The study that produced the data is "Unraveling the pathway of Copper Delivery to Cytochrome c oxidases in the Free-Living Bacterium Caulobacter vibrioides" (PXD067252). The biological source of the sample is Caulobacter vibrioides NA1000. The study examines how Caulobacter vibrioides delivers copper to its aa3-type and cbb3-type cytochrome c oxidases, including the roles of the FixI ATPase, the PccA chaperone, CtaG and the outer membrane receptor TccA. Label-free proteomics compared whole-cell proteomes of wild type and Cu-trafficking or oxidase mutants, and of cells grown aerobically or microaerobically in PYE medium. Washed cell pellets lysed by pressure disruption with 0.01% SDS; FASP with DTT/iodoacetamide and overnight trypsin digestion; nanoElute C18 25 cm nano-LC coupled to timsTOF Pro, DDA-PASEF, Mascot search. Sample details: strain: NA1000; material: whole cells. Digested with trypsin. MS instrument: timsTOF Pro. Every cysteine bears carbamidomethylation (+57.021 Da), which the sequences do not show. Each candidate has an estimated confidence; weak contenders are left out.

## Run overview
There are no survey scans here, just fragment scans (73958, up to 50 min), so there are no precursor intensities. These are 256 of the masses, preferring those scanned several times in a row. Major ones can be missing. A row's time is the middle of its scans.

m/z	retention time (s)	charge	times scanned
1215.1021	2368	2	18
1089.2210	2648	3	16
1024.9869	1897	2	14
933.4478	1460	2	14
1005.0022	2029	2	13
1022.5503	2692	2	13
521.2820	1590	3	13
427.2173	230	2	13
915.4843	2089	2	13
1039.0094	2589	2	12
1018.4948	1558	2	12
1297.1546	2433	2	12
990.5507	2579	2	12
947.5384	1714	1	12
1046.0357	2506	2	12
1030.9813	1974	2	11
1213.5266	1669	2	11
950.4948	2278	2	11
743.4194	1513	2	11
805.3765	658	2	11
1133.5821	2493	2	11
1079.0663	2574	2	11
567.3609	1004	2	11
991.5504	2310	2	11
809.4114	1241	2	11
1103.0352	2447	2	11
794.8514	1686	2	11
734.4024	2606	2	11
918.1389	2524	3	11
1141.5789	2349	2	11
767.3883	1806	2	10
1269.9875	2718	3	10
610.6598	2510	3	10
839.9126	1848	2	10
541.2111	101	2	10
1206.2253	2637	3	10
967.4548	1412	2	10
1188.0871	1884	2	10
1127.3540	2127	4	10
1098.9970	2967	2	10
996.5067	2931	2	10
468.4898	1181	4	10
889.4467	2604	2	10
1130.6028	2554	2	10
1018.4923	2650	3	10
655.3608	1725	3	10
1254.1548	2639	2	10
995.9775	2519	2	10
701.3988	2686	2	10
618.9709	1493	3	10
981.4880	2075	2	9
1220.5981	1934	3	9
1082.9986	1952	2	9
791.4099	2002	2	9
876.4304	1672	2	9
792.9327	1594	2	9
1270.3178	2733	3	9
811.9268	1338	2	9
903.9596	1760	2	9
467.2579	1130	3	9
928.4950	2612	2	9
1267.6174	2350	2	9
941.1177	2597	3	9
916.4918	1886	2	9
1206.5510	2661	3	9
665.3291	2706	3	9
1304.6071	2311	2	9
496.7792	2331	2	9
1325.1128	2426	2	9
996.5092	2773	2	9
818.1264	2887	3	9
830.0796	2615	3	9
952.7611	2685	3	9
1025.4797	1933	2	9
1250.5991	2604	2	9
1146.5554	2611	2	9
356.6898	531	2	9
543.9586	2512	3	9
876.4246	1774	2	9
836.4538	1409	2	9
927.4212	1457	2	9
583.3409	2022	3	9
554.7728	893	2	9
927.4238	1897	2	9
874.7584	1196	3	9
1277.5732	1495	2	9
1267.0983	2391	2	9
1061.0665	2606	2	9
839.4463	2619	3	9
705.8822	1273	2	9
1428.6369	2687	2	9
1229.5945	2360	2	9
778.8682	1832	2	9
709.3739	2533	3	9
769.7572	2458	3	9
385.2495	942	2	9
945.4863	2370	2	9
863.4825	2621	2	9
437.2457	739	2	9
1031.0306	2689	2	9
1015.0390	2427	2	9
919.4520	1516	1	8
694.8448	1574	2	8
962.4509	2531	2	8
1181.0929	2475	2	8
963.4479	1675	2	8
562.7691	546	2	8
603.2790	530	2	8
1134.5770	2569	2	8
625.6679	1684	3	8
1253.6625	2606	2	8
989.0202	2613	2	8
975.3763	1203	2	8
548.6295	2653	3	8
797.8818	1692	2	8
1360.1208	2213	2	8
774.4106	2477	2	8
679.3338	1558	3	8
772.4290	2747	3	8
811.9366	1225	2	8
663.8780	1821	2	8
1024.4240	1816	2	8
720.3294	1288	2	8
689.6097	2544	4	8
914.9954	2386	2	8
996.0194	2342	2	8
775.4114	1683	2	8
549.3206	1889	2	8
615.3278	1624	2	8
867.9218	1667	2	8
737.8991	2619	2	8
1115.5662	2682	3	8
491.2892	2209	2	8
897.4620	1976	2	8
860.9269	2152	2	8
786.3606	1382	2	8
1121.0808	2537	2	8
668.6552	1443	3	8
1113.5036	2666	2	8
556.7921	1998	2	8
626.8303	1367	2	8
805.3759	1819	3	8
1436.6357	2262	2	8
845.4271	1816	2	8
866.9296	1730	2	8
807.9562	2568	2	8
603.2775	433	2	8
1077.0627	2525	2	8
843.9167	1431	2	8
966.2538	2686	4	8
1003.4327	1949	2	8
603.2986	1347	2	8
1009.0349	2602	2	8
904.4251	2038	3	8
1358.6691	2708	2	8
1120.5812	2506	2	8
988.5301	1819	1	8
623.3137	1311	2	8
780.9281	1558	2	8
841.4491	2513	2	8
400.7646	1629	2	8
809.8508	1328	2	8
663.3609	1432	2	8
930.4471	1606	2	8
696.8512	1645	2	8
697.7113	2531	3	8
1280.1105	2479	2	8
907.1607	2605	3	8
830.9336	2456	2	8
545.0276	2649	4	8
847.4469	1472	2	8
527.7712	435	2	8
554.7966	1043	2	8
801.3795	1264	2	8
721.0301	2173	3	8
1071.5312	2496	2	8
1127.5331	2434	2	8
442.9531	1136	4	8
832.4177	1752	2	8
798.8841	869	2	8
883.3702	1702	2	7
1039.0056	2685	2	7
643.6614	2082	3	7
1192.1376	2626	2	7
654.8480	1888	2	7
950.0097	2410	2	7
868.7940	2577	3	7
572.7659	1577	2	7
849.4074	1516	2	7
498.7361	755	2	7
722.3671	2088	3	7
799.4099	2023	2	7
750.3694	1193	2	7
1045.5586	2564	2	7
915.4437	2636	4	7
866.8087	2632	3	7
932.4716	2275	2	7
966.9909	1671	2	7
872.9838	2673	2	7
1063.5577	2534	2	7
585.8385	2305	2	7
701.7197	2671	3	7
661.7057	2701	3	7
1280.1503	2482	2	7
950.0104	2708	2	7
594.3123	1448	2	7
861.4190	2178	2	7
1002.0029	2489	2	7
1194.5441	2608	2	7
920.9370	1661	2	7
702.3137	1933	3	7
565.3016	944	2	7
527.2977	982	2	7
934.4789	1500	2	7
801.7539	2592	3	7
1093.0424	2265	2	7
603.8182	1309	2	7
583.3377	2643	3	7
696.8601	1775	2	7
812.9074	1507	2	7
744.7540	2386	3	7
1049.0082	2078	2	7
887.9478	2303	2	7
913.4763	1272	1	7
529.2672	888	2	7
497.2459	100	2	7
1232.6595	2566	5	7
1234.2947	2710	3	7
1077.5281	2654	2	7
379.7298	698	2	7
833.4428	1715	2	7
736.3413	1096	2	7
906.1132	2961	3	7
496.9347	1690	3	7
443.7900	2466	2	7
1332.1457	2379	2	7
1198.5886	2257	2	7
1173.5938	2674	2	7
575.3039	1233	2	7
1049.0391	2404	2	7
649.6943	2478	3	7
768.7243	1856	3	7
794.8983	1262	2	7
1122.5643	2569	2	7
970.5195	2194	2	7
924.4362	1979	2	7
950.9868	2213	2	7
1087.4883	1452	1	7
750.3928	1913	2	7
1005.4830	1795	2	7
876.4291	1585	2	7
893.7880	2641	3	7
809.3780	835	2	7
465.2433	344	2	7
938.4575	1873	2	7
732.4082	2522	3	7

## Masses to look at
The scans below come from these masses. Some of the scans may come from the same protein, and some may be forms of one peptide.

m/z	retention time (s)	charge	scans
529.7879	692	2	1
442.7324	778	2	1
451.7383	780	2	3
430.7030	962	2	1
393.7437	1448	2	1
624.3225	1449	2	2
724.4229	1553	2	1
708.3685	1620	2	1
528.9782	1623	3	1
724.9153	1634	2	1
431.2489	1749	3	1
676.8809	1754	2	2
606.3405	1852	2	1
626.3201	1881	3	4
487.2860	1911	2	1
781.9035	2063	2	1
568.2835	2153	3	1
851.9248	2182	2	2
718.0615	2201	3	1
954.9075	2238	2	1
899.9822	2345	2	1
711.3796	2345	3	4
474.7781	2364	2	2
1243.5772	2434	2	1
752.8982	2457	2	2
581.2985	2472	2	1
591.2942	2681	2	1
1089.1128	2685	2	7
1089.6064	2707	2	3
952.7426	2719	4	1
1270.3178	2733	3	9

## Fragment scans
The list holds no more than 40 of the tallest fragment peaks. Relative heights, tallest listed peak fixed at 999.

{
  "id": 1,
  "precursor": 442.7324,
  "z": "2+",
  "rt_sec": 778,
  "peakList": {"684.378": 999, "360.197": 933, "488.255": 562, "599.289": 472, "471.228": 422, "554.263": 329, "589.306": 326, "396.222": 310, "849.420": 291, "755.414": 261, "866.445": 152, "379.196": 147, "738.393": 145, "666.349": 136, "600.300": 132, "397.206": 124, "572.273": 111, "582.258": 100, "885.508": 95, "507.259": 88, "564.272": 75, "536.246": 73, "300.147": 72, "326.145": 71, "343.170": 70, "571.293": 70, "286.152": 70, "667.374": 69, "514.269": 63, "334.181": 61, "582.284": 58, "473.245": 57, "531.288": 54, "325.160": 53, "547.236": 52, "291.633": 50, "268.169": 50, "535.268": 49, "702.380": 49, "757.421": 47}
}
Assignments: none made
Plausible peptides: unassigned

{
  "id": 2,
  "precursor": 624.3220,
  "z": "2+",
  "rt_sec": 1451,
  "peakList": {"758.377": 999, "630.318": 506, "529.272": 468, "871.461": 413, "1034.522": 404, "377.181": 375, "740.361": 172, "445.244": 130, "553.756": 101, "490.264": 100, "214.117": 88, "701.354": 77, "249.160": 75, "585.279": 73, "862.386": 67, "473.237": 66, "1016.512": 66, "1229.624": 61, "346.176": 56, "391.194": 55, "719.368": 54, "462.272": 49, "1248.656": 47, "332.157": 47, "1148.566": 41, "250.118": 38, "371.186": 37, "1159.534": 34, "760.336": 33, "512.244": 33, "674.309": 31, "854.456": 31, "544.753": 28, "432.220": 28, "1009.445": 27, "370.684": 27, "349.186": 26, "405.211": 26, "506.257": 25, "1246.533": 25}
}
Assignments: y3 = 432.220, y4 = 529.272, y5 = 630.318, y6 = 758.377, y7 = 871.461, y8 = 1034.522, y9 = 1148.566, b2 = 214.117, b3 = 377.181, b4 = 490.264, b6 = 719.368, y4-NH3 = 512.244, y6-H2O = 740.361, y6-H2O^2 = 370.684, y8-H2O = 1016.512, b4-NH3 = 473.237, b6-H2O = 701.354, a3 = 349.186, a4 = 462.272, int NYI = 391.194, int YIQ = 405.211, int YIQT = 506.257
Plausible peptides: {"VNYIQTPQER": "confident"}
Protein: TonB-dependent receptor (CCNA_02910, A0A0H3CBS1)

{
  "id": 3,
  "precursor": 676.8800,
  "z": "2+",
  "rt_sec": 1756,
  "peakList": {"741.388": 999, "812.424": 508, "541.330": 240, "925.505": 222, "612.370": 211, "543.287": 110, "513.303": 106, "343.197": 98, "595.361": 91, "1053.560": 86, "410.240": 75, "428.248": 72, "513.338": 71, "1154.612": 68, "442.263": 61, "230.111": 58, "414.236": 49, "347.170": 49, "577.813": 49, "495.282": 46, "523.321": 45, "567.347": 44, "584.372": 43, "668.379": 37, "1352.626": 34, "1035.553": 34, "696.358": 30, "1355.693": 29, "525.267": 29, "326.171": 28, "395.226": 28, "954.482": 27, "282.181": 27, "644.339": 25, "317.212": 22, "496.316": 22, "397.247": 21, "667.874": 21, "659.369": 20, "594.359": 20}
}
Assignments: y3 = 347.170, y5 = 543.287, y6 = 644.339, y7 = 741.388, y8 = 812.424, y9 = 925.505, y10 = 1053.560, y11 = 1154.612, y11^2 = 577.813, b4 = 428.248, b5 = 541.330, b6 = 612.370, y10-H2O = 1035.553, b3-H2O = 282.181, b4-H2O = 410.240, b5-H2O = 523.321, b6-H2O = 594.359, a5 = 513.338, a6 = 584.372, p-H2O^2 = 667.874, int TQ = 230.111, int TQL = 343.197, int PTPV = 395.226, int TQLA = 414.236, int VTQL = 442.263
Plausible peptides: {"VVTQLAPTPVGN[+0.9840]R": "probable"}
Protein: TonB-dependent receptor (CCNA_02910, A0A0H3CBS1)

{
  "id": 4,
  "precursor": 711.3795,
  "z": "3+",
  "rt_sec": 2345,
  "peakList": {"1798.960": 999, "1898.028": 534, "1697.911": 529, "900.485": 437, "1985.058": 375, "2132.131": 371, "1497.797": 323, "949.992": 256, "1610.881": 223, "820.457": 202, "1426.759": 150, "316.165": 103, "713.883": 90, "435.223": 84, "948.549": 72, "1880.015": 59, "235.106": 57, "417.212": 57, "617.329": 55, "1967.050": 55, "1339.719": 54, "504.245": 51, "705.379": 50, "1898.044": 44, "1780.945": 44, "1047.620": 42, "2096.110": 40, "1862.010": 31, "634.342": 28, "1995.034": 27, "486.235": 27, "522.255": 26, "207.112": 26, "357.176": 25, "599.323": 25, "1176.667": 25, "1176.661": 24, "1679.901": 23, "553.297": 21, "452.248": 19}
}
Assignments: y4 = 452.248, y5 = 553.297, y8 = 820.457, y9 = 948.549, y10 = 1047.620, y11 = 1176.661, y12 = 1339.719, y13 = 1426.759, y13^2 = 713.883, y14 = 1497.797, y15 = 1610.881, y16 = 1697.911, y17 = 1798.960, y18 = 1898.028, y19 = 1985.058, b2 = 235.106, b4 = 435.223, b5 = 522.255, y16-H2O = 1679.901, y17-H2O = 1780.945, y18-H2O = 1880.015, y19-H2O = 1967.050, b3-H2O = 316.165, b4-H2O = 417.212, b5-H2O = 504.245, b6-H2O = 617.329, a2 = 207.112, p = 2132.131
Plausible peptides: {"FSVTSLASYEVKPGLTAYAK": "confident"}
Protein: TonB-dependent receptor (CCNA_02910, A0A0H3CBS1)

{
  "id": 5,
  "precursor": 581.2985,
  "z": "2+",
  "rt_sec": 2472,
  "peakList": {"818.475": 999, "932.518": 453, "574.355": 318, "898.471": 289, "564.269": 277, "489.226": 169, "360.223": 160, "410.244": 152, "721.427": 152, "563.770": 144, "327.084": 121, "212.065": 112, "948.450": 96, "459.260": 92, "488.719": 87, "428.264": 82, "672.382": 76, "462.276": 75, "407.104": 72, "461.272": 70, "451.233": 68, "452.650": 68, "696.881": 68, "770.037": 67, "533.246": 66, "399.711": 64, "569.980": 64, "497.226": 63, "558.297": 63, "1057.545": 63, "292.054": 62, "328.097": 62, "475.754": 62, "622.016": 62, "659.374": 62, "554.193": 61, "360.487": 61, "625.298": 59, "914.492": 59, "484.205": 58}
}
Assignments: y4 = 360.223, y5 = 461.272, y6 = 574.355, y7 = 721.427, y8 = 818.475, y9 = 932.518, b2-H2O = 212.065, int PFLT = 459.260
Plausible peptides: {"DNNPFLTAAAK": "confident"}
Protein: TonB-dependent receptor (CCNA_02910, A0A0H3CBS1)

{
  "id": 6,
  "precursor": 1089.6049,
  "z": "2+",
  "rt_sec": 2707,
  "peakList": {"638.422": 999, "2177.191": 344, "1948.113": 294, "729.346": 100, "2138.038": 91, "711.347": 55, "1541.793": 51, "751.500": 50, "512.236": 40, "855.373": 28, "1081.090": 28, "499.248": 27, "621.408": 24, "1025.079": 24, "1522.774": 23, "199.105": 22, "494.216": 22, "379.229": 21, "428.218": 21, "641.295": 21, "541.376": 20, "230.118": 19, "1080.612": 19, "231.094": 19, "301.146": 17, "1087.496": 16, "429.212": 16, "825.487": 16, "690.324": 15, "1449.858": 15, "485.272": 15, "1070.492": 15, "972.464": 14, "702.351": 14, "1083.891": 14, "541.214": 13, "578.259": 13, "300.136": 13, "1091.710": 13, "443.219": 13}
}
Assignments: y5 = 541.376, y6 = 638.422, y7 = 751.500, y10 = 1091.710, y14 = 1449.858, y19 = 1948.113, y20^2 = 1025.079, b2 = 231.094, b7 = 729.346, b10 = 972.464, b11 = 1087.496, y6-NH3 = 621.408, b5-H2O = 512.236, b9-H2O = 855.373, b15-H2O = 1522.774, p-H2O^2 = 1080.612, p-NH3^2 = 1081.090, int PTTQA = 499.248
Plausible peptides: {"Q[+0.9840]TPTTQAGSVDLNLIPPALIK": "possible", "QTPTTQ[+0.9840]AGSVDLNLIPPALIK": "unlikely"}
The fragments leave the site open.
Protein: TonB-dependent receptor (CCNA_02910, A0A0H3CBS1)

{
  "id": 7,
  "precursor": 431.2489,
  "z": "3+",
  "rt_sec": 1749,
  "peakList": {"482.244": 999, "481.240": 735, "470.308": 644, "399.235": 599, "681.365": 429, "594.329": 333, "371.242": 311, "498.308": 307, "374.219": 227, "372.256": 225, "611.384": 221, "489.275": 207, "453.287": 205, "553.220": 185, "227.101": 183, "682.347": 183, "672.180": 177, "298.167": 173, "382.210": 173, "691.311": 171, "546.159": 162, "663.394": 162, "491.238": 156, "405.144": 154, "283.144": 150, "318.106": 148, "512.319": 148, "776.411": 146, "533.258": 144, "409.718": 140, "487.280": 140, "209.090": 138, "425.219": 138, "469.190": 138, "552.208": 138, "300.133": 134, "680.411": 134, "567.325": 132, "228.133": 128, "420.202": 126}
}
Assignments: y4 = 481.240, y5 = 594.329, y6 = 681.365, b4 = 399.235, b5 = 498.308, b6 = 611.384, b3-NH3 = 283.144, b4-NH3 = 382.210, b7-H2O = 680.411, a4 = 371.242, a5 = 470.308
Plausible peptides: {"KGNVVLSLGYNK": "probable"}
Protein: TonB-dependent receptor (CCNA_02910, A0A0H3CBS1)

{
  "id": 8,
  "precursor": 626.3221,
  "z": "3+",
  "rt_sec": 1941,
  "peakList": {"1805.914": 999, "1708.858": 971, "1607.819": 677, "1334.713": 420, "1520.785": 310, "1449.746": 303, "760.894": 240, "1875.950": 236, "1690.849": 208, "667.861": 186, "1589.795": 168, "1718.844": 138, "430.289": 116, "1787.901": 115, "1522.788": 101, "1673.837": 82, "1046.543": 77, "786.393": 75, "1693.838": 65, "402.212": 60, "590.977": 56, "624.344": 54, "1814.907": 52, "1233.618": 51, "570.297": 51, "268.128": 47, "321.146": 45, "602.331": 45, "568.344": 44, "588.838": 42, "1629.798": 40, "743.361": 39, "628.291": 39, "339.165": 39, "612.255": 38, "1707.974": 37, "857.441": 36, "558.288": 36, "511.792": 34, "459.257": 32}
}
Assignments: y3 = 430.289, y5 = 602.331, y7^2 = 402.212, y11^2 = 624.344, y12 = 1334.713, y12^2 = 667.861, y13 = 1449.746, y14 = 1520.785, y14^2 = 760.894, y15 = 1607.819, y16 = 1708.858, y17 = 1805.914, y7-NH3 = 786.393, y9-NH3 = 1046.543, y15-H2O = 1589.795, y16-H2O = 1690.849, y17-H2O = 1787.901, b4-H2O = 339.165, b7-H2O = 612.255
Plausible peptides: {"APTSADSALFLSNGDVRR": "confident"}
Protein: TonB-dependent receptor (CCNA_02910, A0A0H3CBS1)

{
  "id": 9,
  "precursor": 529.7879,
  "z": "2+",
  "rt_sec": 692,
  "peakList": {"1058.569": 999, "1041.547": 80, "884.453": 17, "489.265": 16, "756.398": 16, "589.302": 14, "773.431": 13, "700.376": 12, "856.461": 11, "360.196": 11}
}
Assignments: y3 = 360.196, y5 = 589.302, y7 = 773.431, b7 = 756.398, b8 = 884.453, a8 = 856.461, p = 1058.569
Plausible peptides: {"REALTQGQR": "probable"}
Protein: TonB-dependent receptor (CCNA_02910, A0A0H3CBS1)

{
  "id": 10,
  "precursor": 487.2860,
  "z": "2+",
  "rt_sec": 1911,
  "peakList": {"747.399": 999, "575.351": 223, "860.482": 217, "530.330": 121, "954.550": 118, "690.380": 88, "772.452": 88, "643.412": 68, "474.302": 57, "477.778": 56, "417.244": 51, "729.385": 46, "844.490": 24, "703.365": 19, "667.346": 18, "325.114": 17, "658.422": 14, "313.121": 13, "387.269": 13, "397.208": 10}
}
Assignments: y3 = 387.269, y4 = 474.302, y5 = 575.351, y6 = 690.380, y7 = 747.399, y8 = 860.482, y7-H2O = 729.385
Plausible peptides: {"LLGDTSLVR": "confident"}
Protein: TonB-dependent receptor (CCNA_02910, A0A0H3CBS1)

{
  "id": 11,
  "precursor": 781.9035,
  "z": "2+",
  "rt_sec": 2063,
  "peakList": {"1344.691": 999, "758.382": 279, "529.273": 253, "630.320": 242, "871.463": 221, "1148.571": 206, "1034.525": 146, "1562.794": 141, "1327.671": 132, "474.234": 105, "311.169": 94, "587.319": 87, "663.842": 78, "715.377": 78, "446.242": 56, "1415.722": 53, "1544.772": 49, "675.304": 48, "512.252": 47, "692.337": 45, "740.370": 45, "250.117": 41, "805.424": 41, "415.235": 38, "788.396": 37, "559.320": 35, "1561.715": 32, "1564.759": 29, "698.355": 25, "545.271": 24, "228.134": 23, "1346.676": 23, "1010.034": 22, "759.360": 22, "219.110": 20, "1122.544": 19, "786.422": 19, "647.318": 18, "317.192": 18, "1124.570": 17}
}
Relative to scan 2, this peptide measures about 315.16 Da heavier. Recurring here: that scan's y5, y6, y7 and y9. Shifted by that mass: that scan's b2 to 529.273 (b5 here), b3 to 692.337 (b6 here), b4 to 805.424 (b7 here), b6 to 1034.525 (b9 here).
Assignments: y5 = 630.320, y6 = 758.382, y7 = 871.463, y9 = 1148.571, y11 = 1344.691, y12 = 1415.722, b2 = 219.110, b4 = 415.235, b5 = 529.273, b6 = 692.337, b7 = 805.424, b9 = 1034.525, y6-H2O = 740.370, y11-NH3 = 1327.671, y11-H2O^2 = 663.842, b5-NH3 = 512.252, b6-NH3 = 675.304, b7-NH3 = 788.396, p = 1562.794, int PVN = 311.169, int PVNY = 474.234, int PVNYI = 587.319, int PVNYIQ = 715.377
Plausible peptides: {"FAPVNYIQTPQER": "confident"}
Protein: TonB-dependent receptor (CCNA_02910, A0A0H3CBS1)

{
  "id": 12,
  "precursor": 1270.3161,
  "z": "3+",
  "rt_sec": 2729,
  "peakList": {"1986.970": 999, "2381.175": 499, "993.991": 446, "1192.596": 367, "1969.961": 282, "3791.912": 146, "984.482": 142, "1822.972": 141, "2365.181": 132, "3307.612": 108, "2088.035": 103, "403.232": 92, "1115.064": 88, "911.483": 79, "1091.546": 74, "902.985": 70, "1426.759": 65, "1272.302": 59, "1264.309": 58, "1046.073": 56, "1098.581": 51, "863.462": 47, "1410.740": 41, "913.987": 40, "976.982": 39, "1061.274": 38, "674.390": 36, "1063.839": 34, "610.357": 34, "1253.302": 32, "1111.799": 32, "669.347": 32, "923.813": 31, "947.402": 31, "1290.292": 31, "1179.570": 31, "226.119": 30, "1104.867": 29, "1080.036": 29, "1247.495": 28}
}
Assignments: y3 = 403.232, y6 = 674.390, y20 = 1986.970, y20^2 = 993.991, b11 = 1098.581, b14 = 1426.759, b18 = 1822.972, b34 = 3307.612, y20-NH3 = 1969.961, y24-H2O = 2365.181, p-H2O^3 = 1264.309
Plausible peptides: {"ASGVVNTENLLNTLPQ[+0.9840]AVPGITSNVNNGSNGTATVDLR": "unlikely", "ASGVVNTENLLNTLPQAVPGITSNVNNGSNGTATVDLR with an M+1 precursor": "unlikely"}
Protein: TonB-dependent receptor (CCNA_02910, A0A0H3CBS1), if the peptide is right

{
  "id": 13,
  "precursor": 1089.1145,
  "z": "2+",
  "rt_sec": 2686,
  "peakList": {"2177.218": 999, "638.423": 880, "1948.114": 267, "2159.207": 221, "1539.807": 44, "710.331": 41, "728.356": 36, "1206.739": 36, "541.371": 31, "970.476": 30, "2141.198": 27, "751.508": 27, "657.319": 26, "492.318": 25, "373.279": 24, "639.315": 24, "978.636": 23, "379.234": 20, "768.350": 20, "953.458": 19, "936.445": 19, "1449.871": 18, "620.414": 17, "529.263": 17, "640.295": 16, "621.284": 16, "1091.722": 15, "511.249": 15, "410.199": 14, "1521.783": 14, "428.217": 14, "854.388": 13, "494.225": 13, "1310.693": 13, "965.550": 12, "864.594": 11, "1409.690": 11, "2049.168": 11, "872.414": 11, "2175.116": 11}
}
Assignments: y3 = 373.279, y5 = 541.371, y6 = 638.423, y7 = 751.508, y8 = 864.594, y9 = 978.636, y10 = 1091.722, y11 = 1206.739, y14 = 1449.871, y19 = 1948.114, y20 = 2049.168, b4 = 428.217, b5 = 529.263, b6 = 657.319, b7 = 728.356, b9 = 872.414, b15 = 1539.807, y19-H2O^2 = 965.550, b4-H2O = 410.199, b5-H2O = 511.249, b6-H2O = 639.315, b6-NH3 = 640.295, b8-NH3 = 768.350, b10-H2O = 953.458, b14-NH3 = 1409.690, b15-H2O = 1521.783, p = 2177.218, int IPPA = 379.234, int PPALI = 492.318
Plausible peptides: {"QTPTTQAGSVDLNLIPPALIK": "confident"}
Protein: TonB-dependent receptor (CCNA_02910, A0A0H3CBS1)

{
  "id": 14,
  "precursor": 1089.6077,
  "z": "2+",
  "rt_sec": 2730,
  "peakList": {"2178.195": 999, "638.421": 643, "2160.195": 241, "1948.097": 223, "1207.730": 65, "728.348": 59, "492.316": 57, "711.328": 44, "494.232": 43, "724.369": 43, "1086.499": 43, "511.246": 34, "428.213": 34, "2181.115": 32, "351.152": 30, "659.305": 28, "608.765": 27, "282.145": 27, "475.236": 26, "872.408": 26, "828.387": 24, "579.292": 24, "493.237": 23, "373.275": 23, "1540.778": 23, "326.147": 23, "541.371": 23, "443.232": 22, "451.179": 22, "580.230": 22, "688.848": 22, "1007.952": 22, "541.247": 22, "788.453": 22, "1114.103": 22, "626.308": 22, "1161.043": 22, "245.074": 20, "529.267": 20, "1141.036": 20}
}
Relative to scan 13, the neutral mass is about 0.99 Da heavier. Recurring here: that scan's b4, b5, b7, b9, y3, y5 and y6. Moved by the same mass: scan 13's b15 to 1540.778, y11 to 1207.730.
Assignments: y3 = 373.275, y5 = 541.371, y6 = 638.421, y11 = 1207.730, b4 = 428.213, b5 = 529.267, b7 = 728.348, b9 = 872.408, b11 = 1086.499, b15 = 1540.778, b5-H2O = 511.246, b7-NH3 = 711.328, p = 2178.195, int PPALI = 492.316
Plausible peptides: {"QTPTTQAGSVDLN[+0.9840]LIPPALIK": "likely", "QTPTTQAGSVDLNLIPPALIK with an M+1 precursor": "unlikely"}
The extra dalton could be deamidation or an isotope peak.
Protein: TonB-dependent receptor (CCNA_02910, A0A0H3CBS1)

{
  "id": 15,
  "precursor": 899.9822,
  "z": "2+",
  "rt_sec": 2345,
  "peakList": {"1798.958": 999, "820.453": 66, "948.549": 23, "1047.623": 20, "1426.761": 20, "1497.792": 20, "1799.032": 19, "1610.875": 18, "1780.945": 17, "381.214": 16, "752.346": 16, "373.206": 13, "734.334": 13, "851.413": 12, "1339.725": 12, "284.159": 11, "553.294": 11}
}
Relative to scan 4, this peptide measures about 333.17 Da lighter. Shared peaks include that scan's y5, y8, y9, y10, y12, y13, y14 and y15.
Assignments: y3 = 381.214, y5 = 553.294, y8 = 820.453, y9 = 948.549, y10 = 1047.623, y12 = 1339.725, y13 = 1426.761, y14 = 1497.792, y15 = 1610.875, b4 = 373.206, b7 = 752.346, b8 = 851.413, b3-H2O = 284.159, b7-H2O = 734.334, p = 1798.958
Plausible peptides: {"TSLASYEVKPGLTAYAK": "confident"}
Protein: TonB-dependent receptor (CCNA_02910, A0A0H3CBS1)

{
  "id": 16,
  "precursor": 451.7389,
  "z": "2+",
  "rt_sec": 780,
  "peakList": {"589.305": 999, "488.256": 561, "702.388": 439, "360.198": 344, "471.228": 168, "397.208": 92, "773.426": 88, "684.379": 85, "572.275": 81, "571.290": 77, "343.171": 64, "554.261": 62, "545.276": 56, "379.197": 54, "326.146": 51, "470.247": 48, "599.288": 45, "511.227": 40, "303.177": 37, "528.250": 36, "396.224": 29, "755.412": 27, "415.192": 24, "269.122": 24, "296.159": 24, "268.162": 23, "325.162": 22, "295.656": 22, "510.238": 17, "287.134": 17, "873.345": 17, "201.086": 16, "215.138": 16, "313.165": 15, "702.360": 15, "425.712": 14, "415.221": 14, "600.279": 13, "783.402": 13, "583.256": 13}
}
Compared with scan 9, the neutral mass is about 156.10 Da lighter. Recurring here: scan 9's y3, y5 and y7.
Assignments: y2 = 303.177, y3 = 360.198, y4 = 488.256, y5 = 589.305, y6 = 702.388, y7 = 773.426, b2 = 201.086, b4 = 415.221, y3-NH3 = 343.171, y4-H2O = 470.247, y4-NH3 = 471.228, y5-H2O = 571.290, y5-NH3 = 572.275, y6-H2O = 684.379, y7-H2O = 755.412, b3-H2O = 296.159, b4-H2O = 397.208, int LT = 215.138, int TQG-H2O = 269.122, int TQG = 287.134, int TQGQ = 415.192
Plausible peptides: {"EALTQGQR": "confident"}
Protein: TonB-dependent receptor (CCNA_02910, A0A0H3CBS1)

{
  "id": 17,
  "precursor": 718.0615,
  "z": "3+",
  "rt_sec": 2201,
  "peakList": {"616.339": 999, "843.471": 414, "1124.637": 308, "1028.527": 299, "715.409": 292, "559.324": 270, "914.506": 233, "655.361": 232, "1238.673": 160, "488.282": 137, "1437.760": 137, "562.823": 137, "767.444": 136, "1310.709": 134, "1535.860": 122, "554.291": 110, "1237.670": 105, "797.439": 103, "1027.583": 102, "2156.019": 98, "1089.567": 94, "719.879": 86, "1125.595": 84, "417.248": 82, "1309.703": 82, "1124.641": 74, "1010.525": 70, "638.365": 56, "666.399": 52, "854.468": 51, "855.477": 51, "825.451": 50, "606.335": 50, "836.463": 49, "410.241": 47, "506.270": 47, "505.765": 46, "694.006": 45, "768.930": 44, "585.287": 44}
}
Assignments: y3 = 417.248, y4 = 488.282, y5 = 559.324, y6 = 616.339, y7 = 715.409, y8 = 843.471, y9 = 914.506, y10 = 1027.583, y11 = 1124.641, y11^2 = 562.823, y12^2 = 606.335, b6 = 666.399, b7 = 767.444, b8 = 854.468, b10 = 1028.527, b11 = 1125.595, b12 = 1238.673, b13 = 1309.703, b13^2 = 655.361, b14 = 1437.760, b15^2 = 768.930, b16^2 = 797.439, y8-H2O = 825.451, b8-H2O = 836.463, b10-H2O = 1010.525, b10-H2O^2 = 505.765, b11-H2O^2 = 554.291, int PIAQ = 410.241, b10-H2O^2+i = 506.270, b8+i = 855.477
Plausible peptides: {"IARPDLTSSSPIAQVGAAELR": "confident"}
Protein: TonB-dependent receptor (CCNA_02910, A0A0H3CBS1)

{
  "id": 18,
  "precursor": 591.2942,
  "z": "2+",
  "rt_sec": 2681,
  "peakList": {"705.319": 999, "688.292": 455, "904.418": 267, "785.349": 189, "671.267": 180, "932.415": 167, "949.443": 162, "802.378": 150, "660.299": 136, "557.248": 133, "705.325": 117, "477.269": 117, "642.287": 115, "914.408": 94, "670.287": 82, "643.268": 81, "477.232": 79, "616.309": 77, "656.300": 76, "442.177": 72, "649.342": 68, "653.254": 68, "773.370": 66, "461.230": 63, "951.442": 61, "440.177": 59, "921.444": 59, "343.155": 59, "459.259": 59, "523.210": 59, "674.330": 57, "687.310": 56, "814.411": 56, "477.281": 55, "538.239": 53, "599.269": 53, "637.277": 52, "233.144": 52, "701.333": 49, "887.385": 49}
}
Assignments: y4 = 477.269, b4 = 477.232, b6 = 705.319, b7 = 802.378, b8 = 949.443, y4-H2O = 459.259, b6-H2O = 687.310, b6-NH3 = 688.292, b7-NH3 = 785.349, b8-NH3 = 932.415, a8 = 921.444
Plausible peptides: {"FTLDNNPFLT": "likely"}
Protein: TonB-dependent receptor (CCNA_02910, A0A0H3CBS1), if the peptide is right

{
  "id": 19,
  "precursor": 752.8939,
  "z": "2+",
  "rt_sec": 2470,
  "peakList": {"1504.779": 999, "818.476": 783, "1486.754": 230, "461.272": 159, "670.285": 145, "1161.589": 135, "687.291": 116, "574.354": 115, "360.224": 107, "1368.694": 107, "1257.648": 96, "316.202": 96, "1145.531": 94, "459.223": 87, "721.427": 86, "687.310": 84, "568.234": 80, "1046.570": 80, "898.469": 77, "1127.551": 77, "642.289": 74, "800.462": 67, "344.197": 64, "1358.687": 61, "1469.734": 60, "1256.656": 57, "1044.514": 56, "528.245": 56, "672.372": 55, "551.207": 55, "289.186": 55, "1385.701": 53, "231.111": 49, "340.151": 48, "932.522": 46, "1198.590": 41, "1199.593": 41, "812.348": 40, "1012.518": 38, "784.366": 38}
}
Relative to scan 5, the neutral mass is about 343.19 Da heavier. Recurring here: scan 5's y4, y5, y6, y7, y8 and y9.
Assignments: y3 = 289.186, y4 = 360.224, y5 = 461.272, y6 = 574.354, y7 = 721.427, y8 = 818.476, y9 = 932.522, y10 = 1046.570, y11 = 1161.589, b2 = 231.111, b3 = 344.197, b4 = 459.223, b6 = 687.310, b7 = 784.366, b9 = 1044.514, b13 = 1358.687, y8-H2O = 800.462, y12-H2O = 1256.656, y12-NH3 = 1257.648, b6-NH3 = 670.285, b10-H2O = 1127.551, b11-H2O = 1198.590, a3 = 316.202, p = 1504.779, b11-H2O+i = 1199.593
Plausible peptides: {"FT[-18.0106]LDNNPFLTAAAK": "likely"}
Protein: TonB-dependent receptor (CCNA_02910, A0A0H3CBS1), if the peptide is right

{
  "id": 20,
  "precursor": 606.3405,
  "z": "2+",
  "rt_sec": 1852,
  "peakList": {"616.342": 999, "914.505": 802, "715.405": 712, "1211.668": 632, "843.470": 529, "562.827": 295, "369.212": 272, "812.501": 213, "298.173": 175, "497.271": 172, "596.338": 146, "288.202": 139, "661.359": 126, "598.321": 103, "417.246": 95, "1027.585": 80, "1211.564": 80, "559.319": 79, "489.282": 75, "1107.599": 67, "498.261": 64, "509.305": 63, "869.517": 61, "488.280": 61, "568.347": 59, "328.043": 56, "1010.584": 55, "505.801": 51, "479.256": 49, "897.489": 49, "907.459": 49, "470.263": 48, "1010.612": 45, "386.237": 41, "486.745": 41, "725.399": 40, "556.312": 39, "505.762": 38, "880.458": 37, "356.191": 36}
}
Relative to scan 17, this peptide measures about 940.50 Da lighter. The peaks in common include scan 17's y4, y5, y6, y7, y8, y9, y10 and y11^2. Moved by the same mass: that scan's b12 to 298.173 (b3 here), b13 to 369.212 (b4 here), b14 to 497.271 (b5 here).
Assignments: y2 = 288.202, y3 = 417.246, y4 = 488.280, y5 = 559.319, y6 = 616.342, y7 = 715.405, y8 = 843.470, y9 = 914.505, y10 = 1027.585, y11^2 = 562.827, b3 = 298.173, b4 = 369.212, b5 = 497.271, b6 = 596.338, y6-H2O = 598.321, y9-NH3 = 897.489, y11-NH3 = 1107.599, b5-H2O = 479.256, b10-NH3 = 907.459, a6 = 568.347, p = 1211.668, int AQVG = 356.191, int PIAQV = 509.305
Plausible peptides: {"SPIAQVGAAELR": "confident"}
Protein: TonB-dependent receptor (CCNA_02910, A0A0H3CBS1)

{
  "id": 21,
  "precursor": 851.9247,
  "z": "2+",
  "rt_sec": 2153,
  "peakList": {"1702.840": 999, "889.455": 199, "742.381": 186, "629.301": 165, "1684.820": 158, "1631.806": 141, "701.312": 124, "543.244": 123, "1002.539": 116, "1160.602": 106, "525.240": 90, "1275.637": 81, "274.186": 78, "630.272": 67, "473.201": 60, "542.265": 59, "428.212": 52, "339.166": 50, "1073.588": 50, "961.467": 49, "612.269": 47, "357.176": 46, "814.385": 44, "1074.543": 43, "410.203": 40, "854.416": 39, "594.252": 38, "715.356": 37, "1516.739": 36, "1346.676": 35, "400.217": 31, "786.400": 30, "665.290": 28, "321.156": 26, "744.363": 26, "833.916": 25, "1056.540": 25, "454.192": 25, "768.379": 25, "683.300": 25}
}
Compared with scan 8, this peptide measures about 174.11 Da lighter. Moved by the same mass: scan 8's y12 to 1160.602 (y11 here), y14 to 1346.676 (y13 here), y17 to 1631.806 (y16 here).
Assignments: y2 = 274.186, y5 = 542.265, y6 = 629.301, y7 = 742.381, y8 = 889.455, y9 = 1002.539, y10 = 1073.588, y11 = 1160.602, y13 = 1346.676, y16 = 1631.806, b4 = 357.176, b5 = 428.212, b6 = 543.244, b7 = 630.272, b8 = 701.312, b9 = 814.385, b10 = 961.467, b11 = 1074.543, b13 = 1275.637, y15-H2O = 1516.739, b4-H2O = 339.166, b5-H2O = 410.203, b6-H2O = 525.240, b7-H2O = 612.269, b8-H2O = 683.300, b11-H2O = 1056.540, a5 = 400.217, a9 = 786.400, p = 1702.840
Plausible peptides: {"APTSADSALFLSNGD[-18.0106]VR": "likely", "APTSADSALFLS[-18.0106]NGDVR": "unlikely"}
The fragments leave the site open.
Protein: TonB-dependent receptor (CCNA_02910, A0A0H3CBS1)

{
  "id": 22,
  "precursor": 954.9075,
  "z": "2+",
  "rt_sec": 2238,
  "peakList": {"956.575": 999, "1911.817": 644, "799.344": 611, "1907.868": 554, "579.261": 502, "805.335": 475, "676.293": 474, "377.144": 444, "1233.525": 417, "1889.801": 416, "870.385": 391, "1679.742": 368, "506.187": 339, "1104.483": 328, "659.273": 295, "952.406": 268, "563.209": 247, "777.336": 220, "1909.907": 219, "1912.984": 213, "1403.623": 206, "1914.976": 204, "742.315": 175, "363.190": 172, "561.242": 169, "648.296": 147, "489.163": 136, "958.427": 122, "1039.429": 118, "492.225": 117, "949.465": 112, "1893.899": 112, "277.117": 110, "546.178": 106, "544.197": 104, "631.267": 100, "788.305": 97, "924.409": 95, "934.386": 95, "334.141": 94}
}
Assignments: y3 = 363.190, y4 = 492.225, y5 = 579.261, y7 = 799.344, y8 = 870.385, y10 = 1104.483, y11 = 1233.525, y13 = 1403.623, y15 = 1679.742, b3 = 377.144, b4 = 506.187, b5 = 563.209, b6 = 676.293, b7 = 805.335, b8 = 952.406, b9 = 1039.429, b4-NH3 = 489.163, b5-NH3 = 546.178, b7-NH3 = 788.305, b8-H2O = 934.386, a6 = 648.296, a7 = 777.336, a8 = 924.409, int FE = 277.117, int FEG = 334.141
Plausible peptides: {"NDFEGLEFSAGYSETDK": "confident"}
Protein: TonB-dependent receptor (CCNA_02910, A0A0H3CBS1)

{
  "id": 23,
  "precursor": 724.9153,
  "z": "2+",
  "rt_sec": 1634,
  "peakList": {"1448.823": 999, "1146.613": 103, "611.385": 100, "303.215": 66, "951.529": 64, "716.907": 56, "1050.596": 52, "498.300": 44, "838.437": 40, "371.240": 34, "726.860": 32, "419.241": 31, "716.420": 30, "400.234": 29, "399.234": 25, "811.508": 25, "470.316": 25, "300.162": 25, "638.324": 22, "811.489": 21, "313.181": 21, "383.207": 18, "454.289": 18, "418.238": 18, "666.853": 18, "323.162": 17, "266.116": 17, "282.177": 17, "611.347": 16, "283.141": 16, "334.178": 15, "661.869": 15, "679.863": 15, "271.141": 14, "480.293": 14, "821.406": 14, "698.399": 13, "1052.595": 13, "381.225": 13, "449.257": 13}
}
Relative to scan 7, the neutral mass is about 157.09 Da heavier. The peaks in common include that scan's b4, b5 and b6. Shifted by that mass: scan 7's y4 to 638.324 (y5 here), y6 to 838.437 (y7 here).
Assignments: y2 = 303.215, y3 = 418.238, y5 = 638.324, y7 = 838.437, y8 = 951.529, y9 = 1050.596, b3 = 300.162, b4 = 399.234, b5 = 498.300, b6 = 611.385, b8 = 811.508, b11 = 1146.613, y7-NH3 = 821.406, b3-NH3 = 283.141, b4-H2O = 381.225, b5-H2O = 480.293, a4 = 371.240, p = 1448.823, int GNV = 271.141, int LGY = 334.178
Plausible peptides: {"KGNVVLSLGYN[+0.9840]KR": "confident"}
Protein: TonB-dependent receptor (CCNA_02910, A0A0H3CBS1)

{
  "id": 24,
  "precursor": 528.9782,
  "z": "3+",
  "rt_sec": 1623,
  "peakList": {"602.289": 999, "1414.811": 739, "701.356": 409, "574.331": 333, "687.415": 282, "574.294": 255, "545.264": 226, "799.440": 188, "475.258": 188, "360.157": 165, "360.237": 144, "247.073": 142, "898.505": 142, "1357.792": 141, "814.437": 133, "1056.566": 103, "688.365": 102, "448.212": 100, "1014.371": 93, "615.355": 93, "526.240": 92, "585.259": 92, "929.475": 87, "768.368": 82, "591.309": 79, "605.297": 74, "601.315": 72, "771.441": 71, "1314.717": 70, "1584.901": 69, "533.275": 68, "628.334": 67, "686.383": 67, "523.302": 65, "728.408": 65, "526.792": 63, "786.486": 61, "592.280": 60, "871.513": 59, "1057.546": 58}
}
Assignments: y3 = 360.237, y4 = 475.258, y5 = 574.331, y6 = 687.415, y7 = 786.486, y12 = 1357.792, y13 = 1414.811, b8 = 799.440, b9 = 898.505, p-NH3^3 = 523.302
Plausible peptides: {"GLGSNRTLVLVDGKR": "confident"}
Protein: TonB-dependent receptor (CCNA_02910, A0A0H3CBS1)

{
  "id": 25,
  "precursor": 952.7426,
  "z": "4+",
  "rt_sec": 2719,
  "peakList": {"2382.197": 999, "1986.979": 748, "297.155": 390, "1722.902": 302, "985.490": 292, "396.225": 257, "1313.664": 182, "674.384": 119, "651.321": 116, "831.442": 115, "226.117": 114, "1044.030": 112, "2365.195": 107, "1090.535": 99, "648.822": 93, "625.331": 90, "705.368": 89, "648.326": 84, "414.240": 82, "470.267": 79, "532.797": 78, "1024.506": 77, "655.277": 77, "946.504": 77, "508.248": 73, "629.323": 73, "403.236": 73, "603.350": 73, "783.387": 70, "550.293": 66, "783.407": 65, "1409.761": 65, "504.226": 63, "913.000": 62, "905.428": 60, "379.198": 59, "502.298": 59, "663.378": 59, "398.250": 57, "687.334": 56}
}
Assignments: y3 = 403.236, y4 = 502.298, y5 = 603.350, y6 = 674.384, y9 = 946.504, y11 = 1090.535, y20 = 1986.979, y24 = 2382.197, b5 = 414.240, b7 = 629.323, b10 = 985.490, b13 = 1313.664, b17 = 1722.902, y24-NH3 = 2365.195, b4-H2O = 297.155, b5-H2O = 396.225, int PQ = 226.117
Plausible peptides: {"ASGVVNTENLLNTLPQAVPGITSNVNNGSNGTATVDLR": "probable"}
Protein: TonB-dependent receptor (CCNA_02910, A0A0H3CBS1)

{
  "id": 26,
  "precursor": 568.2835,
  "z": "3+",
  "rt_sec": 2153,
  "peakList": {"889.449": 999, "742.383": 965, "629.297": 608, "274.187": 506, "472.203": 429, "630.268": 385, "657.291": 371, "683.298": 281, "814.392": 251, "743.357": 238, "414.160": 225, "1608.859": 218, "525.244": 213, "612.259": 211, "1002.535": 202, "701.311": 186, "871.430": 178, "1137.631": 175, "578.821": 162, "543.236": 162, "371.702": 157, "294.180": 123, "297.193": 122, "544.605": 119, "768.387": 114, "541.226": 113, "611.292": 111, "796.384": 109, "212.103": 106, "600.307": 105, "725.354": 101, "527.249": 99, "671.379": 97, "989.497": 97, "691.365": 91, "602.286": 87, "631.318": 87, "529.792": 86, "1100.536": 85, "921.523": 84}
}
Assignments: y2 = 274.187, y6 = 629.297, y7 = 742.383, y8 = 889.449, y9 = 1002.535, y16^3 = 544.605, b6 = 543.236, b7 = 630.268, b8 = 701.311, b9 = 814.392, y5-NH3 = 525.244, y6-H2O = 611.292, y7-NH3 = 725.354, y8-H2O = 871.430, b7-H2O = 612.259, b8-H2O = 683.298, b9-H2O = 796.384, int PTSAD = 472.203
Plausible peptides: {"APTSADSALFLSNGD[-18.0106]VR": "unlikely", "APTSADSALFLS[-18.0106]NGDVR": "unlikely"}
The fragments leave the site open.
Protein: TonB-dependent receptor (CCNA_02910, A0A0H3CBS1), if the peptide is right

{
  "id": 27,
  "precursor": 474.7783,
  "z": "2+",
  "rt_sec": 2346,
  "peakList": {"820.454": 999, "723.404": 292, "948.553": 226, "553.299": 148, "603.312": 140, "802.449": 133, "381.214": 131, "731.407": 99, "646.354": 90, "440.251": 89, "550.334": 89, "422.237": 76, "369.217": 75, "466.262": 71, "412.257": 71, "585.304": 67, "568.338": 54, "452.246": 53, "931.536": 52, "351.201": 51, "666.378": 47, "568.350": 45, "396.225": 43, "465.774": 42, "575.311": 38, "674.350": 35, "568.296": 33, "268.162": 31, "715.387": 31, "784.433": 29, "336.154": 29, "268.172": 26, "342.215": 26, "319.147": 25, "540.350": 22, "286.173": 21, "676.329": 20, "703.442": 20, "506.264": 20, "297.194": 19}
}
Against scan 15, this peptide measures about 850.41 Da lighter. The peaks in common include that scan's y3, y5 and y8.
Assignments: y3 = 381.214, y4 = 452.246, y5 = 553.299, y6 = 666.378, y7 = 723.404, y8 = 820.454, b6 = 568.350, b7 = 731.407, b8 = 802.449, b6-H2O = 550.334, b8-H2O = 784.433, a6 = 540.350, p-H2O^2 = 465.774, p-NH3^2 = 466.262, p = 948.553, int TAY = 336.154, int PGLTA = 440.251, int PGLTAY = 603.312
Plausible peptides: {"KPGLTAYAK": "confident"}
Protein: TonB-dependent receptor (CCNA_02910, A0A0H3CBS1)

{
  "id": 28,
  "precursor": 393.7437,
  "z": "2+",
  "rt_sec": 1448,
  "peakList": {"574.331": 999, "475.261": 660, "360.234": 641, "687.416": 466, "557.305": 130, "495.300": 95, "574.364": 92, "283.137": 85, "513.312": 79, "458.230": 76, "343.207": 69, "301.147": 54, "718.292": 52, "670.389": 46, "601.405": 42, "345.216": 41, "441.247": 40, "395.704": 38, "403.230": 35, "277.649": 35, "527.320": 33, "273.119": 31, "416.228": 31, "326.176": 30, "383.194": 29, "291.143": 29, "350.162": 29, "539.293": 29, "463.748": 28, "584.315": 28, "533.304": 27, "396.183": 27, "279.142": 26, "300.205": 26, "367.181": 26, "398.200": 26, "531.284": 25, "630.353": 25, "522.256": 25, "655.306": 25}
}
Compared with scan 24, the neutral mass is about 798.44 Da lighter. Shared peaks include scan 24's y3, y4, y5 and y6.
Assignments: y3 = 360.234, y4 = 475.261, y5 = 574.331, y6 = 687.416, y3-NH3 = 343.207, y4-NH3 = 458.230, y5-NH3 = 557.305, y6-NH3 = 670.389
Plausible peptides: {"VLVDGKR": "confident"}
Protein: TonB-dependent receptor (CCNA_02910, A0A0H3CBS1)

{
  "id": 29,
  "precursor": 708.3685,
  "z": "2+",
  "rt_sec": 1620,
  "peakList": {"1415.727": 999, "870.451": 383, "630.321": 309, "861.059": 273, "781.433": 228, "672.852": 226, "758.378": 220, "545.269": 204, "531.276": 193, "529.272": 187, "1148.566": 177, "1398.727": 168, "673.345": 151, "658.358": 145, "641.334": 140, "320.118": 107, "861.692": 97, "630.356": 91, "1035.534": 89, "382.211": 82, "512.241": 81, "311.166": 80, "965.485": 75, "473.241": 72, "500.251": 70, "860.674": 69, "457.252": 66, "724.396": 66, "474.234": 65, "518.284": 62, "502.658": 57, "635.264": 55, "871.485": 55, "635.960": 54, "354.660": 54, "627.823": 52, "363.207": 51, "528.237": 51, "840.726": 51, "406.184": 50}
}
Relative to scan 11, the neutral mass is about 147.07 Da lighter. Shared peaks include scan 11's y5, y6 and y9. Moved by the same mass: that scan's b5 to 382.211 (b4 here), b6 to 545.269 (b5 here), b7 to 658.358 (b6 here).
Assignments: y4 = 529.272, y5 = 630.321, y6 = 758.378, y9 = 1148.566, y11^2 = 672.852, b4 = 382.211, b5 = 545.269, b6 = 658.358, y4-NH3 = 512.241, b5-NH3 = 528.237, b6-NH3 = 641.334, b8-NH3 = 870.451, a6 = 630.356, p = 1415.727, int PVNY = 474.234
Plausible peptides: {"APVNYIQTPQER": "confident"}
Protein: TonB-dependent receptor (CCNA_02910, A0A0H3CBS1)

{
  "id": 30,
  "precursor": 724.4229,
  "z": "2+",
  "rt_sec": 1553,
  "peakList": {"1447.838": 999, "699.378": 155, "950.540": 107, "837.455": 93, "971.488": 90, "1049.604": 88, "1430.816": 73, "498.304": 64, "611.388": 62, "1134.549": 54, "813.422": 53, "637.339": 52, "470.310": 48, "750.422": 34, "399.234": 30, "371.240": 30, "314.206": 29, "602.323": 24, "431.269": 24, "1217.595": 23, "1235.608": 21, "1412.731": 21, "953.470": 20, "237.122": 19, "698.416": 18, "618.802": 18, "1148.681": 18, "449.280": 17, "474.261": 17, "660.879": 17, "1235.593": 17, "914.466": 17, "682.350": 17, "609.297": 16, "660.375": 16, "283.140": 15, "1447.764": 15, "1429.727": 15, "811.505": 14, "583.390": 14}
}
Against scan 23, the neutral mass is about 0.98 Da lighter. Recurring here: scan 23's b4, b5, b6 and b8. Moved by the same mass: scan 23's y5 to 637.339, y7 to 837.455, y8 to 950.540, y9 to 1049.604.
Assignments: y5 = 637.339, y6 = 750.422, y7 = 837.455, y8 = 950.540, y9 = 1049.604, y10 = 1148.681, y12^2 = 660.375, b4 = 399.234, b5 = 498.304, b6 = 611.388, b7 = 698.416, b8 = 811.505, b3-NH3 = 283.140, a4 = 371.240, a5 = 470.310, a6 = 583.390, p = 1447.838, y12^2+i = 660.879
Plausible peptides: {"KGNVVLSLGYNKR": "confident"}
Protein: TonB-dependent receptor (CCNA_02910, A0A0H3CBS1)
Likely interfering peptide: LVTYGTNPQAEVR, 2+, precursor 724.38. Ions: b3 = 314.206, y5 = 602.323, y6 = 699.378, y7 = 813.422, y8 = 914.466, y9 = 971.488, y10 = 1134.549, y11 = 1235.593

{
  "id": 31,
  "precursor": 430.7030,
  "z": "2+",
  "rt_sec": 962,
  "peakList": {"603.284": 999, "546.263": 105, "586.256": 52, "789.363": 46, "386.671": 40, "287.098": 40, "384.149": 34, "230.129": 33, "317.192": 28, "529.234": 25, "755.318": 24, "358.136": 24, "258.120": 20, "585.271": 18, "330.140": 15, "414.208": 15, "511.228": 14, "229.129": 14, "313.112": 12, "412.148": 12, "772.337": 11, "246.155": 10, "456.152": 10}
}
Assignments: y2 = 246.155, y3 = 317.192, y5 = 546.263, y6 = 603.284, y7 = 789.363, b2 = 258.120, y2-NH3 = 229.129, y4-NH3 = 414.208, y5-NH3 = 529.234, y6-H2O = 585.271, y6-NH3 = 586.256, y7-NH3 = 772.337, y7-NH3^2 = 386.671, a2 = 230.129, int GDN = 287.098, int GDNA = 358.136
Plausible peptides: {"AWGDNAAR": "confident"}
Protein: TonB-dependent receptor (CCNA_02910, A0A0H3CBS1)

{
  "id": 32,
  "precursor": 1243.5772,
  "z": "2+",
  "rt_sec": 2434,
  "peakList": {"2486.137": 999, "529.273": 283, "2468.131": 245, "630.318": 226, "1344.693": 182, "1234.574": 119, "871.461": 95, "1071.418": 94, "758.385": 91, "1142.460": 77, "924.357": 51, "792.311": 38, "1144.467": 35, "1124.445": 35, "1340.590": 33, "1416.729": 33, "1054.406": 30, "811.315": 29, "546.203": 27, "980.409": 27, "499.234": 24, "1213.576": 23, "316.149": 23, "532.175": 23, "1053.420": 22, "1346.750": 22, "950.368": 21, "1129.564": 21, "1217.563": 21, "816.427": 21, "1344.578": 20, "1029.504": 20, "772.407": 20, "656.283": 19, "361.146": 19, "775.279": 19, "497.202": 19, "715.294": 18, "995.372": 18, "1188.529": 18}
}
Compared with scan 11, the neutral mass is about 923.35 Da heavier. Shared peaks include that scan's y5, y6, y7 and y11. Shifted by that mass: that scan's b2 to 1142.460 (b10 here).
Assignments: y4 = 529.273, y5 = 630.318, y6 = 758.385, y7 = 871.461, y11 = 1344.693, b5 = 546.203, b8 = 924.357, b9 = 1071.418, b10 = 1142.460, b7-H2O = 792.311, b9-H2O = 1053.420, b9-NH3 = 1054.406, b10-H2O = 1124.445, p-H2O^2 = 1234.574, p = 2486.137, int DTV = 316.149
Plausible peptides: {"DDTVDTYNFAPVNYIQTPQER": "probable"}
Protein: TonB-dependent receptor (CCNA_02910, A0A0H3CBS1)

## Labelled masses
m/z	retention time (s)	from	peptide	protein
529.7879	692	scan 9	REALTQGQR	TonB-dependent receptor (A0A0H3CBS1)
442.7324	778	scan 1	no label	-
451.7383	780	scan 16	EALTQGQR	TonB-dependent receptor (A0A0H3CBS1)
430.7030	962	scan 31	AWGDNAAR	TonB-dependent receptor (A0A0H3CBS1)
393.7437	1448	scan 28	VLVDGKR	TonB-dependent receptor (A0A0H3CBS1)
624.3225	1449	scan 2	VNYIQTPQER	TonB-dependent receptor (A0A0H3CBS1)
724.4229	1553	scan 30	KGNVVLSLGYNKR	TonB-dependent receptor (A0A0H3CBS1)
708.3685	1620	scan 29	APVNYIQTPQER	TonB-dependent receptor (A0A0H3CBS1)
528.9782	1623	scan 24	GLGSNRTLVLVDGKR	TonB-dependent receptor (A0A0H3CBS1)
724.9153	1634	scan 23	KGNVVLSLGYN[+0.9840]KR	TonB-dependent receptor (A0A0H3CBS1)
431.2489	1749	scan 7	KGNVVLSLGYNK	TonB-dependent receptor (A0A0H3CBS1)
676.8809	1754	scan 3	VVTQLAPTPVGN[+0.9840]R	TonB-dependent receptor (A0A0H3CBS1)
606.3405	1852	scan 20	SPIAQVGAAELR	TonB-dependent receptor (A0A0H3CBS1)
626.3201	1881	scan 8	APTSADSALFLSNGDVRR	TonB-dependent receptor (A0A0H3CBS1)
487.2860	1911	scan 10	LLGDTSLVR	TonB-dependent receptor (A0A0H3CBS1)
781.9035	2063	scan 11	FAPVNYIQTPQER	TonB-dependent receptor (A0A0H3CBS1)
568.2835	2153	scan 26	APTSADSALFLSNGD[-18.0106]VR (only a guess)	TonB-dependent receptor (A0A0H3CBS1), if the peptide is right
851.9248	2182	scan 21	APTSADSALFLSNGD[-18.0106]VR (site uncertain)	TonB-dependent receptor (A0A0H3CBS1)
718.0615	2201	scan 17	IARPDLTSSSPIAQVGAAELR	TonB-dependent receptor (A0A0H3CBS1)
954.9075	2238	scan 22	NDFEGLEFSAGYSETDK	TonB-dependent receptor (A0A0H3CBS1)
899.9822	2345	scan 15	TSLASYEVKPGLTAYAK	TonB-dependent receptor (A0A0H3CBS1)
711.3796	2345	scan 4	FSVTSLASYEVKPGLTAYAK	TonB-dependent receptor (A0A0H3CBS1)
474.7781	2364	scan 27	KPGLTAYAK	TonB-dependent receptor (A0A0H3CBS1)
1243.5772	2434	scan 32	DDTVDTYNFAPVNYIQTPQER	TonB-dependent receptor (A0A0H3CBS1)
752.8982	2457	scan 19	FT[-18.0106]LDNNPFLTAAAK (uncertain)	TonB-dependent receptor (A0A0H3CBS1), if the peptide is right
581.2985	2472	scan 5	DNNPFLTAAAK	TonB-dependent receptor (A0A0H3CBS1)
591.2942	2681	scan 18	FTLDNNPFLT (uncertain)	TonB-dependent receptor (A0A0H3CBS1), if the peptide is right
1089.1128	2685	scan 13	QTPTTQAGSVDLNLIPPALIK	TonB-dependent receptor (A0A0H3CBS1)
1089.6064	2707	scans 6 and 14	QTPTTQAGSVDLN[+0.9840]LIPPALIK (uncertain)	TonB-dependent receptor (A0A0H3CBS1)
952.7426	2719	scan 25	ASGVVNTENLLNTLPQAVPGITSNVNNGSNGTATVDLR	TonB-dependent receptor (A0A0H3CBS1)
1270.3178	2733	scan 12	ASGVVNTENLLNTLPQ[+0.9840]AVPGITSNVNNGSNGTATVDLR (only a guess)	TonB-dependent receptor (A0A0H3CBS1), if the peptide is right

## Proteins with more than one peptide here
- Scans 2, 3, 4, 5, 6, 7, 8, 9, 10, 11, 13, 14, 15, 16, 17, 20, 21, 22, 23, 24, 25, 27, 28, 29, 30, 31 and 32: 24 peptides of TonB-dependent receptor (CCNA_02910, A0A0H3CBS1). These scans cover residues 48-142, 170-186, 206-226, 233-240, 273-290, 292-332, 340-352, 359-369 and 463-471 of its 979 residues. Scans 12, 18, 19 and 26 may belong here too.